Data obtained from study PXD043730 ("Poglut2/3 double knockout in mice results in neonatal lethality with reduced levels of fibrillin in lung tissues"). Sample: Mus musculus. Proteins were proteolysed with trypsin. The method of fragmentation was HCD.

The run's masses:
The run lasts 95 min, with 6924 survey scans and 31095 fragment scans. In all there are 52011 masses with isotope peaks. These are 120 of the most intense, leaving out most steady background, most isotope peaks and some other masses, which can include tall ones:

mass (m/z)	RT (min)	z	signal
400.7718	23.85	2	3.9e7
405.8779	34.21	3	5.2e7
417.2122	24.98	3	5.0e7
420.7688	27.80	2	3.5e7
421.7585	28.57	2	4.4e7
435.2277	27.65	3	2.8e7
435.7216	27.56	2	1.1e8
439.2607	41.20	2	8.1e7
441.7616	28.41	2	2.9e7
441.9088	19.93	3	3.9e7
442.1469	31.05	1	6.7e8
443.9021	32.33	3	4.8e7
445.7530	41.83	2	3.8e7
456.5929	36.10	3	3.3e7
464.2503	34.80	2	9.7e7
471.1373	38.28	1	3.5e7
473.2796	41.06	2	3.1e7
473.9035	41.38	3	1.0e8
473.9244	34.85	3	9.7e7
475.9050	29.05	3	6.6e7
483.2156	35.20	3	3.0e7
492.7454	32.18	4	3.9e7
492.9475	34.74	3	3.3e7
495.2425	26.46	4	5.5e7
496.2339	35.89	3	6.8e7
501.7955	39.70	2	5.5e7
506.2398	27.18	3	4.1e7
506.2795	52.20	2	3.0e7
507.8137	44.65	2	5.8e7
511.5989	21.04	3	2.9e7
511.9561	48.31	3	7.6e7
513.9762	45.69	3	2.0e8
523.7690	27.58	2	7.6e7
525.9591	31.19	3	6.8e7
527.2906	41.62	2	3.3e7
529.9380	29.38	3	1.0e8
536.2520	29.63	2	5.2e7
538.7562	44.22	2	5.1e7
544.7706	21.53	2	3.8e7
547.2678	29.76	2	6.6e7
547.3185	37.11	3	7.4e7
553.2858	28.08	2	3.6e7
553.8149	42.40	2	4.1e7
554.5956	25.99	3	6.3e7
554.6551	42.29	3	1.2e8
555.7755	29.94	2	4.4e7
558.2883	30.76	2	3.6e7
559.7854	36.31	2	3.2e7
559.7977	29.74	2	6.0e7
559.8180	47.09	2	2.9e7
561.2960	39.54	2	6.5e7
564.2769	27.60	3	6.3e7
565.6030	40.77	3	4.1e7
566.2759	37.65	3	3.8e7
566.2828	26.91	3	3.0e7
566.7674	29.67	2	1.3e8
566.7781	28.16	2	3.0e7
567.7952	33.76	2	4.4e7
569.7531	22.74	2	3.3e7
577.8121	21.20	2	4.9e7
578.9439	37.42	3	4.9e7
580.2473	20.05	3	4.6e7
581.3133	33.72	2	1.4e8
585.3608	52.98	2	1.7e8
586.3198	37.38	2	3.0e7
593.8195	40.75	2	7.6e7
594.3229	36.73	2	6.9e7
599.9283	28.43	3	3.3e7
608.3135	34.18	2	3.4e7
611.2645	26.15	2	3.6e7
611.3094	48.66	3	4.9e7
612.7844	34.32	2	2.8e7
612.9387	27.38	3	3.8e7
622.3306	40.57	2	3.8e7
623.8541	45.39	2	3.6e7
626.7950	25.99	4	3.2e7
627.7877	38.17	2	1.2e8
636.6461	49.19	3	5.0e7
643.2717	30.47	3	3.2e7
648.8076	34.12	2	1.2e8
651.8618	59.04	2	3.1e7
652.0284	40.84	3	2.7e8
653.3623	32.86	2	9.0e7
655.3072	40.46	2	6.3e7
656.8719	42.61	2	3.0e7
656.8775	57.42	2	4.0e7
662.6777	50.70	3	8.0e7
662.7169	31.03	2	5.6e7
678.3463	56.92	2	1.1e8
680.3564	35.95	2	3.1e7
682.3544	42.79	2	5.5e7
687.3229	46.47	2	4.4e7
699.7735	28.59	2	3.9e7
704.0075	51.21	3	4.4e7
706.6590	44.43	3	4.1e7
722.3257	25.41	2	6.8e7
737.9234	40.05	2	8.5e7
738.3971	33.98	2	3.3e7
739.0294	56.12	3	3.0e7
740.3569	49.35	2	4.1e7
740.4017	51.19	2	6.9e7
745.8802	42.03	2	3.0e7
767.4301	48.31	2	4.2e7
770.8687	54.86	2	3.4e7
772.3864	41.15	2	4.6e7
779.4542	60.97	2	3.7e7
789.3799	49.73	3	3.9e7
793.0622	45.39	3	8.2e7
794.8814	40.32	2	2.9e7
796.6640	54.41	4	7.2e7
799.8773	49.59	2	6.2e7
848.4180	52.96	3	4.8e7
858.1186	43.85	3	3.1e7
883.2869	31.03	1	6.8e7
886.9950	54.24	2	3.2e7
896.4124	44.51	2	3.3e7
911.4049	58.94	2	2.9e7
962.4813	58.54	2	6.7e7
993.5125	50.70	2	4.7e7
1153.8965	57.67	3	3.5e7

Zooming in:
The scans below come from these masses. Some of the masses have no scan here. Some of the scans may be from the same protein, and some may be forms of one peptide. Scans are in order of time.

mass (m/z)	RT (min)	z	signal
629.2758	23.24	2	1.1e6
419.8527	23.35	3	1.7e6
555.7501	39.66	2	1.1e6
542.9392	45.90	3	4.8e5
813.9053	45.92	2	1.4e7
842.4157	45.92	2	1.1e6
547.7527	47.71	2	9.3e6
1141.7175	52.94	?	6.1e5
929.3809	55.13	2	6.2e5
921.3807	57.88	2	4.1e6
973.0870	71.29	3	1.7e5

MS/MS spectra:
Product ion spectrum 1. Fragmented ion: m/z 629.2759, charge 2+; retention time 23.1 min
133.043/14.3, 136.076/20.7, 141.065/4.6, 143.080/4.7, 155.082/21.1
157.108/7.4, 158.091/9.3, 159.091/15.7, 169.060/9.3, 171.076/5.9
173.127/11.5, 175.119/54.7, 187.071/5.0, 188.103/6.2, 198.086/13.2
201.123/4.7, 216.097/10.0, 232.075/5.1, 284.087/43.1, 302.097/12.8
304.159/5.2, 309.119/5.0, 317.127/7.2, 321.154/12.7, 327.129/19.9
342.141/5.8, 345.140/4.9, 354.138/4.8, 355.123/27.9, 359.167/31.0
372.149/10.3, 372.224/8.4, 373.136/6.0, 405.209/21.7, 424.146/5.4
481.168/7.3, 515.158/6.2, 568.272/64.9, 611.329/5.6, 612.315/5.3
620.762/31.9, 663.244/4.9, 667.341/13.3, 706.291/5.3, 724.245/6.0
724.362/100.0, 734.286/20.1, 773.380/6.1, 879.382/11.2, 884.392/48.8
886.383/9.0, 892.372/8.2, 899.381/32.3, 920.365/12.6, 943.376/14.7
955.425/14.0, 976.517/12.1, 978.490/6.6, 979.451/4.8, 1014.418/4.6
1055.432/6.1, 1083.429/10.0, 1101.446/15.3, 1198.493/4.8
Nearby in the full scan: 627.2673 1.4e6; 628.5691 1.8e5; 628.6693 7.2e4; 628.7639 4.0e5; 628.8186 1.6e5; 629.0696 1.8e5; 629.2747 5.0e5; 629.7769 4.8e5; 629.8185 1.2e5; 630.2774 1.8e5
Possible identities:
- RSDGSC[Carbamidomethyl]AWYR [0.99]
From: Metalloproteinase inhibitor 2 (Timp2, P25785)
Ions assigned: 175.119 (y1), 899.381 (y7), 1101.446 (y9), 359.167 (b3), 663.244 (b6), 734.286 (b7), 920.365 (b8), 1083.429 (b9), 157.108 (y1-H2O), 158.091 (y1-NH3), 321.154 (y2-NH3), 342.141 (b3-NH3), 706.291 (a7), 892.372 (a8), 1055.432 (a9), 620.762 (p-NH3++), 133.043 (imm(C(cam))), 136.076 (imm(Y)), 159.091 (imm(W))

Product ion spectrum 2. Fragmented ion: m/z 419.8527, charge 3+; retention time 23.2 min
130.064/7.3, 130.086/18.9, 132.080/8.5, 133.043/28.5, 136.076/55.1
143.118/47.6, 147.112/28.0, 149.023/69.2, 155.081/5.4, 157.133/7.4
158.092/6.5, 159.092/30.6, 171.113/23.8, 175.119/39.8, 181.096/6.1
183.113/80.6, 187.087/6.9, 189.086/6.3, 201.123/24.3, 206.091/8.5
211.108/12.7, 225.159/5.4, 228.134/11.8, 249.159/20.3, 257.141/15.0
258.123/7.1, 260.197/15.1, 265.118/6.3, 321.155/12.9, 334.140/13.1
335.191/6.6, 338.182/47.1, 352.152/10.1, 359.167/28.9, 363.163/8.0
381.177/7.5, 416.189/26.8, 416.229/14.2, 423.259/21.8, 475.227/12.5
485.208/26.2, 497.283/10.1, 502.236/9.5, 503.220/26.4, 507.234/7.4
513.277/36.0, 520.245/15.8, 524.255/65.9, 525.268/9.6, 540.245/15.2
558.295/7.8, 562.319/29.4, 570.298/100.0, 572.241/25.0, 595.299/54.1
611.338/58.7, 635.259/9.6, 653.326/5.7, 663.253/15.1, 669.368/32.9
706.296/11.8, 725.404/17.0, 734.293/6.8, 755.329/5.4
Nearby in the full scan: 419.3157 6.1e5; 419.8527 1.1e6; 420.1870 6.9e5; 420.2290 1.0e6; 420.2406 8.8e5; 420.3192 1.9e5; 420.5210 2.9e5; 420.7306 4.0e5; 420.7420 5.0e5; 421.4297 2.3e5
The same neutral mass as scan 1, in a different charge state and at about the same time. Shared peaks include that scan's b3, b6, b7 and y1.
Possible identities:
- RSDGSC[Carbamidomethyl]AWYR [0.99]
From: Metalloproteinase inhibitor 2 (Timp2, P25785)
Ions assigned: 175.119 (y1), 338.182 (y2), 595.299 (y4), 755.329 (y5), 359.167 (b3), 416.189 (b4), 503.220 (b5), 663.253 (b6), 734.293 (b7), 158.092 (y1-NH3), 321.155 (y2-NH3), 507.234 (y3-NH3), 485.208 (b5-H2O), 475.227 (a5), 635.259 (a6), 706.296 (a7), 133.043 (imm(C(cam))), 136.076 (imm(Y)), 159.092 (imm(W))

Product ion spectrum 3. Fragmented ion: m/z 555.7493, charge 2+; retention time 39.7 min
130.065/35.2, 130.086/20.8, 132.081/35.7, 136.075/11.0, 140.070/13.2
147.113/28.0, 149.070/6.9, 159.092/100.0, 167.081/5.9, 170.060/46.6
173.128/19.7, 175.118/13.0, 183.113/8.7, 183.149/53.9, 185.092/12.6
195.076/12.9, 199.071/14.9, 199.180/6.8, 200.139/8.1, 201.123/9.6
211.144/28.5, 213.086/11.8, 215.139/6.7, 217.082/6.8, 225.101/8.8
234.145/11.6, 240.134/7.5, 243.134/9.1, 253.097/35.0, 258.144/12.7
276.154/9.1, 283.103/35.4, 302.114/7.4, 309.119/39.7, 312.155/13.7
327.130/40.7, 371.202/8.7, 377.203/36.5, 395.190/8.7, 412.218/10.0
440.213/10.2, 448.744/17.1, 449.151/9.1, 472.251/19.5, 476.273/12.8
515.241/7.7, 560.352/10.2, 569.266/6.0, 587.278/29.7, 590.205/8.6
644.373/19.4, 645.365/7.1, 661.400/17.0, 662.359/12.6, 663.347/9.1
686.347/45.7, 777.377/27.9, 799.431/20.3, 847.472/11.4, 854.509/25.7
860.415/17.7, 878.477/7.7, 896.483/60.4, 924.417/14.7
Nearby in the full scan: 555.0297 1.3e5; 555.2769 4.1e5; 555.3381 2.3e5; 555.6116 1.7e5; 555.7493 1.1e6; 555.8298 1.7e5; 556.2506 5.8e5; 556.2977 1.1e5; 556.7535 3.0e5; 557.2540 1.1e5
Possible identities:
- WM[Oxidation]DWVTEK [0.99]
From: Metalloproteinase inhibitor 2 (Timp2, P25785)
Ions assigned: 147.113 (y1), 276.154 (y2), 377.203 (y3), 476.273 (y4), 662.359 (y5), 777.377 (y6), 924.417 (y7), 449.151 (b3), 130.086 (y1-NH3), 258.144 (y2-H2O), 860.415 (y7-CH4SO), 159.092 (imm(W))

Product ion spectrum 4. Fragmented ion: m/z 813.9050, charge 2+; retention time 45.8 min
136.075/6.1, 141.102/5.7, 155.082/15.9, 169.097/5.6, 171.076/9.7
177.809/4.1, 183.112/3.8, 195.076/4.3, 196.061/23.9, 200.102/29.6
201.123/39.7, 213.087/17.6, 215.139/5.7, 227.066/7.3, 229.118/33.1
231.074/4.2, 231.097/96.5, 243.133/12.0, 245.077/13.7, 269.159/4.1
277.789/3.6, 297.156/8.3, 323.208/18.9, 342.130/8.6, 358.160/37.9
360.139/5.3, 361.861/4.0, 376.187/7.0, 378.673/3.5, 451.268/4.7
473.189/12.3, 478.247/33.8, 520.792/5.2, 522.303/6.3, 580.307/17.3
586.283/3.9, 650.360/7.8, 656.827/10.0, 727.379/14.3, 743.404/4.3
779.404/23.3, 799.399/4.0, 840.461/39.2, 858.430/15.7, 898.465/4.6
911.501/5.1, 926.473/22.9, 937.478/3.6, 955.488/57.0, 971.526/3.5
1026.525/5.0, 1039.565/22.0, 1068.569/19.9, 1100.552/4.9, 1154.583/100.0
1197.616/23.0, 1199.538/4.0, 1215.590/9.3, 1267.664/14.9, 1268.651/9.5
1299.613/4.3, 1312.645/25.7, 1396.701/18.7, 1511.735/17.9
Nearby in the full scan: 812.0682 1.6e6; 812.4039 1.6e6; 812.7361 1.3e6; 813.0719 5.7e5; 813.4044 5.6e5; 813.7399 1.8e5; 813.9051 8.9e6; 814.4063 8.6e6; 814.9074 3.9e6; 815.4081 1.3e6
Possible identities:
- GAAPPKQEFLDIEDP [0.99]
From: Metalloproteinase inhibitor 2 (Timp2, P25785)
Ions assigned: 231.097 (y2), 360.139 (y3), 200.102 (b3), 297.156 (b4), 522.303 (b6), 650.360 (b7), 779.404 (b8), 926.473 (b9), 1039.565 (b10), 1154.583 (b11), 1267.664 (b12), 1396.701 (b13), 1511.735 (b14), 213.087 (y2-H2O), 342.130 (y3-H2O), 1215.590 (y10-H2O), 1312.645 (y11-H2O), 656.827 (y11-H2O++), 269.159 (a4), 141.102 (int. AP-CO), 169.097 (int. AP), 201.123 (int. LD-CO), 215.139 (int. IE-CO), 227.066 (int. ED-H2O), 229.118 (int. LD), 243.133 (int. IE), 245.077 (int. ED), 323.208 (int. PPK), 358.160 (int. DIE), 376.187 (int. FLD), 451.268 (int. PPKQ), 473.189 (int. DIED), 580.307 (int. PPKQE), 727.379 (int. PPKQEF), 743.404 (int. PKQEFL)

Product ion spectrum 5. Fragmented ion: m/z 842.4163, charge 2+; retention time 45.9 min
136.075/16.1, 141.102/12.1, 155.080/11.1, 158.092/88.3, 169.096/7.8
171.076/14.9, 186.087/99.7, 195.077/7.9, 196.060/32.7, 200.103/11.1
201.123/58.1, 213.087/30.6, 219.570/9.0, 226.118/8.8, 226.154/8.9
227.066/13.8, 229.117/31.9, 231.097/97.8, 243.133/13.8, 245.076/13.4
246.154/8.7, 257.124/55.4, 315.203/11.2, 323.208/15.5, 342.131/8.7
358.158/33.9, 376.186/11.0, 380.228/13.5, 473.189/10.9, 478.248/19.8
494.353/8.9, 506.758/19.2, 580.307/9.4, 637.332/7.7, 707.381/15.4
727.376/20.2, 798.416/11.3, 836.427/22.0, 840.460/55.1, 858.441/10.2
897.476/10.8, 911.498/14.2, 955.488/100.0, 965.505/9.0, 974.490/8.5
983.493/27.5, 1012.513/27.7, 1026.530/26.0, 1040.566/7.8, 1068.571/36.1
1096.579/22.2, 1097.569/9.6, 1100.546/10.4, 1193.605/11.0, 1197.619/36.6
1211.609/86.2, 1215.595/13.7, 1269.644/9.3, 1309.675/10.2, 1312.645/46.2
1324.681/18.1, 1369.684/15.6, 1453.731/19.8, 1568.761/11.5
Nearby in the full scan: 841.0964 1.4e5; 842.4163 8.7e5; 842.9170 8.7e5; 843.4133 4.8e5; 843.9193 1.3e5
Compared with scan 4, this peptide measures about 57.02 Da heavier. Recurring here: that scan's y2. Moved by the same mass: scan 4's b3 to 257.124, b7 to 707.381, b8 to 836.427, b9 to 983.493, b10 to 1096.579.
Possible identities:
- [Carbamidomethyl]-GAAPPKQEFLDIEDP [0.70]
- anything else [0.30]
From: Metalloproteinase inhibitor 2 (Timp2, P25785), if the peptide is right
Ions assigned: 231.097 (y2), 186.087 (b2), 257.124 (b3), 707.381 (b7), 836.427 (b8), 983.493 (b9), 1096.579 (b10), 1211.609 (b11), 1324.681 (b12), 1453.731 (b13), 727.376 (b13++), 1568.761 (b14), 213.087 (y2-H2O), 342.131 (y3-H2O), 1215.595 (y10-H2O), 1312.645 (y11-H2O), 1193.605 (b11-H2O), 158.092 (a2), 141.102 (int. AP-CO), 169.096 (int. AP), 201.123 (int. LD-CO), 226.154 (int. PK), 227.066 (int. ED-H2O), 229.117 (int. LD), 243.133 (int. IE), 245.076 (int. ED), 323.208 (int. PPK), 358.158 (int. DIE), 376.186 (int. FLD), 473.189 (int. DIED), 580.307 (int. PPKQE)

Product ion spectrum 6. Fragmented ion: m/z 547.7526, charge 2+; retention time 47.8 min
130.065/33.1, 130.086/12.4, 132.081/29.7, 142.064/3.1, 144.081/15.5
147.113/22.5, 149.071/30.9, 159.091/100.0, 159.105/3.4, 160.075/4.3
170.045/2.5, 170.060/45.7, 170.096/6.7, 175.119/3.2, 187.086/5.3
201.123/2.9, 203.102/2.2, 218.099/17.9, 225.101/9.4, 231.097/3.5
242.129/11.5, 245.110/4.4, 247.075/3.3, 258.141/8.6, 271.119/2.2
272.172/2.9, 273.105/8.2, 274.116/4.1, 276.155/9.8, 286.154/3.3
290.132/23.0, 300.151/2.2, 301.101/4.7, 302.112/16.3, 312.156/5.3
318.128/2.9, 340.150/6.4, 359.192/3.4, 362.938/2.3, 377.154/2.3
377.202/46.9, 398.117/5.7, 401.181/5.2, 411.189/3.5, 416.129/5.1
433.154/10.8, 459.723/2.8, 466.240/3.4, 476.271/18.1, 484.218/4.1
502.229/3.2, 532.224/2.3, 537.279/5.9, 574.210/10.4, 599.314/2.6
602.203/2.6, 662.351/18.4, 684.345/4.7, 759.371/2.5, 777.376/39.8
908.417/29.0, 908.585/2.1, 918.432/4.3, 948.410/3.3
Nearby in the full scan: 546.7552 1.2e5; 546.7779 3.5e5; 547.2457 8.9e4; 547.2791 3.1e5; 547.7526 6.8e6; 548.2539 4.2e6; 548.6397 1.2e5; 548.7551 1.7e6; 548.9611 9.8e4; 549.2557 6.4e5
Compared with scan 3, this peptide measures about 15.99 Da lighter. Shared peaks include that scan's y1, y2, y3, y4, y5 and y6. Moved by the same mass: scan 3's b3 to 433.154, y7 to 908.417.
Possible identities:
- WMDWVTEK [0.99]
From: Metalloproteinase inhibitor 2 (Timp2, P25785)
Ions assigned: 147.113 (y1), 276.155 (y2), 377.202 (y3), 476.271 (y4), 662.351 (y5), 777.376 (y6), 908.417 (y7), 318.128 (b2), 433.154 (b3), 130.086 (y1-NH3), 258.141 (y2-H2O), 359.192 (y3-H2O), 759.371 (y6-H2O), 290.132 (a2), 201.123 (int. VT), 203.102 (int. TE-CO), 231.097 (int. TE), 247.075 (int. MD), 274.116 (int. DW-CO), 286.154 (int. WV), 302.112 (int. DW), 401.181 (int. DWV), 502.229 (int. DWVT), 532.224 (int. MDWV), 159.091 (imm(W))

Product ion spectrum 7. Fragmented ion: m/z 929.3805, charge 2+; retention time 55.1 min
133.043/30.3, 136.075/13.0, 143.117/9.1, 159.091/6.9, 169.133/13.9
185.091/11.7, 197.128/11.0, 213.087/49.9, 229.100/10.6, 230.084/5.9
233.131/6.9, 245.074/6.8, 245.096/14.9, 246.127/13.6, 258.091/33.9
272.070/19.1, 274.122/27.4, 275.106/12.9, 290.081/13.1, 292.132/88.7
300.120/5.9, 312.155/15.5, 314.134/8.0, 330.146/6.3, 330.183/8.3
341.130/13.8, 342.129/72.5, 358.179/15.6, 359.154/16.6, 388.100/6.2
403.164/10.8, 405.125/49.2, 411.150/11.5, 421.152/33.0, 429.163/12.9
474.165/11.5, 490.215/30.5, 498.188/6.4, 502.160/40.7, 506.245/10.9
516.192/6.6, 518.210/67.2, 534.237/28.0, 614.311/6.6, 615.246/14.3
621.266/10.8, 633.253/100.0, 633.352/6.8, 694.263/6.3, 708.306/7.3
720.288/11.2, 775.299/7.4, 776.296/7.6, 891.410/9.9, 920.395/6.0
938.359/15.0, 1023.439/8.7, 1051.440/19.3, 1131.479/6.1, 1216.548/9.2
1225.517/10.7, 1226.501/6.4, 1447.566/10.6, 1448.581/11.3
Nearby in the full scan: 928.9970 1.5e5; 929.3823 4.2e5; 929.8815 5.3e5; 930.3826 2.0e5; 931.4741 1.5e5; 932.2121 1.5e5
Possible identities:
- C[Carbamidomethyl]PM[Oxidation]IPC[Carbamidomethyl]YISSPDEC[Carbamidomethyl]L [0.95]
From: Metalloproteinase inhibitor 2 (Timp2, P25785)
Ions assigned: 292.132 (y2), 633.253 (y5), 720.288 (y6), 920.395 (y8), 258.091 (b2), 405.125 (b3), 518.210 (b4), 775.299 (b6), 938.359 (b7), 1051.440 (b8), 1225.517 (b10), 274.122 (y2-H2O), 403.164 (y3-H2O), 615.246 (y5-H2O), 341.130 (b3-CH4SO), 133.043 (a1), 490.215 (a4), 1023.439 (a8), 185.091 (int. SP), 213.087 (int. PD), 245.074 (int. DE), 245.096 (int. PM[Oxidation]), 272.070 (int. EC[Carbamidomethyl]-H2O), 290.081 (int. EC[Carbamidomethyl]), 300.120 (int. SPD), 342.129 (int. PDE), 358.179 (int. PM[Oxidation]I), 421.152 (int. PC[Carbamidomethyl]Y), 429.163 (int. SPDE), 502.160 (int. PDEC[Carbamidomethyl]), 534.237 (int. IPC[Carbamidomethyl]Y), 621.266 (int. PC[Carbamidomethyl]YIS), 708.306 (int. PC[Carbamidomethyl]YISS), 136.075 (imm(Y))

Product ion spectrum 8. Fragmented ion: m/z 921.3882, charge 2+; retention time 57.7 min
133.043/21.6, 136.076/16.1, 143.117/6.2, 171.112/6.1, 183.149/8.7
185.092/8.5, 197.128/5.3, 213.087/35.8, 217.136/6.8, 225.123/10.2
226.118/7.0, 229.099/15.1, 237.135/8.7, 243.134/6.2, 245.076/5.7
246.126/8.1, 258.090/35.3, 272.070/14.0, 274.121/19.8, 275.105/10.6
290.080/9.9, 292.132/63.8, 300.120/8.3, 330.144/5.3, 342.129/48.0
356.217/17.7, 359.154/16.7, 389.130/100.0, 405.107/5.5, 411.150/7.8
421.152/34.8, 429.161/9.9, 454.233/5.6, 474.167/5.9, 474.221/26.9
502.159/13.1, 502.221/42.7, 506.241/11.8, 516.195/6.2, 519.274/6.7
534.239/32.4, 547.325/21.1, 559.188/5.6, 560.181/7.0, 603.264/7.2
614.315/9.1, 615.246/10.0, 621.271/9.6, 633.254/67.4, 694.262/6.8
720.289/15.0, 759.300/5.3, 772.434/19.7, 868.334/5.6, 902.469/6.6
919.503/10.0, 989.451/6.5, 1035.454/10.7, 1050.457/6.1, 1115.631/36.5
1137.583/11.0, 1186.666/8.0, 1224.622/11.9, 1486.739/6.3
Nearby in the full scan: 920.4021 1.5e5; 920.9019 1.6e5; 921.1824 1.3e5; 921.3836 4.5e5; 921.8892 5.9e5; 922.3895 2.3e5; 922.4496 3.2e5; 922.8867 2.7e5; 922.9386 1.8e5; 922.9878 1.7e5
Compared with scan 7, this peptide measures about 15.98 Da lighter. Shared peaks include that scan's b2, y2, y5 and y6. Shifted by that mass: that scan's b3 to 389.130, b4 to 502.221, b6 to 759.300, b8 to 1035.454.
Possible identities:
- C[Carbamidomethyl]PMIPC[Carbamidomethyl]YISSPDEC[Carbamidomethyl]L [0.99]
From: Metalloproteinase inhibitor 2 (Timp2, P25785)
Ions assigned: 292.132 (y2), 633.254 (y5), 720.289 (y6), 258.090 (b2), 389.130 (b3), 502.221 (b4), 759.300 (b6), 1035.454 (b8), 274.121 (y2-H2O), 615.246 (y5-H2O), 133.043 (a1), 474.221 (a4), 300.120 (int. SPD), 342.129 (int. PDE), 405.107 (int. DEC[Carbamidomethyl]), 421.152 (int. PC[Carbamidomethyl]Y), 429.161 (int. SPDE), 502.159 (int. PDEC[Carbamidomethyl]), 534.239 (int. IPC[Carbamidomethyl]Y), 621.271 (int. PC[Carbamidomethyl]YIS), 136.076 (imm(Y))

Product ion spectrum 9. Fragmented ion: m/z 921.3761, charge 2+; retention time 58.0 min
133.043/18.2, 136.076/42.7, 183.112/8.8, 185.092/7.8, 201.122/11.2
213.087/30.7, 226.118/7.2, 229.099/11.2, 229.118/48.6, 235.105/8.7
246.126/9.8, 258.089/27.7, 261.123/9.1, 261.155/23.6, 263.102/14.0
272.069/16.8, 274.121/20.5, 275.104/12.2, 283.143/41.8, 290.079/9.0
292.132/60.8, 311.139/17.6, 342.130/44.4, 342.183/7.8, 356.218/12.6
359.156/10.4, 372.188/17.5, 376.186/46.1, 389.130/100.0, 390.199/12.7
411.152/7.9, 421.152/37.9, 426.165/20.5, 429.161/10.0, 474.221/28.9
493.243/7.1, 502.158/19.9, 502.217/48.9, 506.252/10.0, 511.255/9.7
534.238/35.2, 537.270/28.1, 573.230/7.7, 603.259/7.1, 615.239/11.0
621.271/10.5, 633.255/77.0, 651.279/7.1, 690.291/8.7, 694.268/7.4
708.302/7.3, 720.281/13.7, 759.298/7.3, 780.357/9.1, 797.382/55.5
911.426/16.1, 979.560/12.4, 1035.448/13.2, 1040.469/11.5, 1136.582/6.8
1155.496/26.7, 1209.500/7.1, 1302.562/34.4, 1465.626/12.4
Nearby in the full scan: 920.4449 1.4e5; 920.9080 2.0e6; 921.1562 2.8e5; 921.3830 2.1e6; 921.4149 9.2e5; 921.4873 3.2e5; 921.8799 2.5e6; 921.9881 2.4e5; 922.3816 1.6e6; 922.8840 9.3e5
Same precursor as scan 8 and at about the same time. The peaks in common include scan 8's b2, b3, b4, b6, b8, y2, y5 and y6.
Possible identities:
- C[Carbamidomethyl]PMIPC[Carbamidomethyl]YISSPDEC[Carbamidomethyl]L [0.90]
From: Metalloproteinase inhibitor 2 (Timp2, P25785)
Ions assigned: 292.132 (y2), 633.255 (y5), 720.281 (y6), 258.089 (b2), 389.130 (b3), 502.217 (b4), 759.298 (b6), 1035.448 (b8), 1209.500 (b10), 274.121 (y2-H2O), 615.239 (y5-H2O), 133.043 (a1), 474.221 (a4), 342.130 (int. PDE), 342.183 (int. PMI), 421.152 (int. PC[Carbamidomethyl]Y), 429.161 (int. SPDE), 502.158 (int. PDEC[Carbamidomethyl]), 534.238 (int. IPC[Carbamidomethyl]Y), 621.271 (int. PC[Carbamidomethyl]YIS), 708.302 (int. PC[Carbamidomethyl]YISS), 136.076 (imm(Y))

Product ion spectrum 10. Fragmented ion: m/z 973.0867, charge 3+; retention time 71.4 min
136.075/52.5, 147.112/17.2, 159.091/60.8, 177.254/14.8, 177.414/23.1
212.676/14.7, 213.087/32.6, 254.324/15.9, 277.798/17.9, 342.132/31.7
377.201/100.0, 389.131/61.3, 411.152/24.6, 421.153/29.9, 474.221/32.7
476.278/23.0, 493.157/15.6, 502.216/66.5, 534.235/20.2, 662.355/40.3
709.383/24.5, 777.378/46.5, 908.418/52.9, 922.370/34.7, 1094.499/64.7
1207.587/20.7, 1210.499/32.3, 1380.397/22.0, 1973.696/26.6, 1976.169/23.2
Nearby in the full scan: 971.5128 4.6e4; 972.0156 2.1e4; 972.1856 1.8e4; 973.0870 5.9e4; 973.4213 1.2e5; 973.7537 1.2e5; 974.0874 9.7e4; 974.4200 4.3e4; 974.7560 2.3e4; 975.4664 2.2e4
Against scan 6, the neutral mass is about 1822.75 Da heavier. Shared peaks include that scan's y1, y3, y4, y5, y6 and y7.
Possible identities:
- C[Carbamidomethyl]PMIPC[Carbamidomethyl]YISSPDEC[Carbamidomethyl]LWMDWVTEK [0.99]
From: Metalloproteinase inhibitor 2 (Timp2, P25785)
Ions assigned: 147.112 (y1), 377.201 (y3), 476.278 (y4), 662.355 (y5), 777.378 (y6), 908.418 (y7), 1094.499 (y8), 1207.587 (y9), 389.131 (b3), 502.216 (b4), 922.370 (b7), 474.221 (a4), 213.087 (int. PD), 342.132 (int. PDE), 421.153 (int. PC[Carbamidomethyl]Y), 534.235 (int. IPC[Carbamidomethyl]Y), 136.075 (imm(Y)), 159.091 (imm(W))

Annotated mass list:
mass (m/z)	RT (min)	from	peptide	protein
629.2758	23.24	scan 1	RSDGSC[Carbamidomethyl]AWYR	Timp2
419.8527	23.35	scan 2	RSDGSC[Carbamidomethyl]AWYR	Timp2
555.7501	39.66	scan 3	WM[Oxidation]DWVTEK	Timp2
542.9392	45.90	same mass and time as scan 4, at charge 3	GAAPPKQEFLDIEDP	Timp2
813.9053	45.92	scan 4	GAAPPKQEFLDIEDP	Timp2
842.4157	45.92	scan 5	[Carbamidomethyl]-GAAPPKQEFLDIEDP (uncertain)	Timp2, if the peptide is right
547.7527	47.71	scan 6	WMDWVTEK	Timp2
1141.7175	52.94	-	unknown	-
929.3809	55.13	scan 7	C[Carbamidomethyl]PM[Oxidation]IPC[Carbamidomethyl]YISSPDEC[Carbamidomethyl]L	Timp2
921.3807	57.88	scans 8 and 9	C[Carbamidomethyl]PMIPC[Carbamidomethyl]YISSPDEC[Carbamidomethyl]L	Timp2
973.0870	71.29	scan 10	C[Carbamidomethyl]PMIPC[Carbamidomethyl]YISSPDEC[Carbamidomethyl]LWMDWVTEK	Timp2

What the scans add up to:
- Scans 1, 2, 3, 4, 6, 7, 8, 9 and 10: 5 peptides of Metalloproteinase inhibitor 2 (Timp2, P25785). These scans cover residues 159-181 and 196-220 of its 220 residues. Scan 5 may belong here too.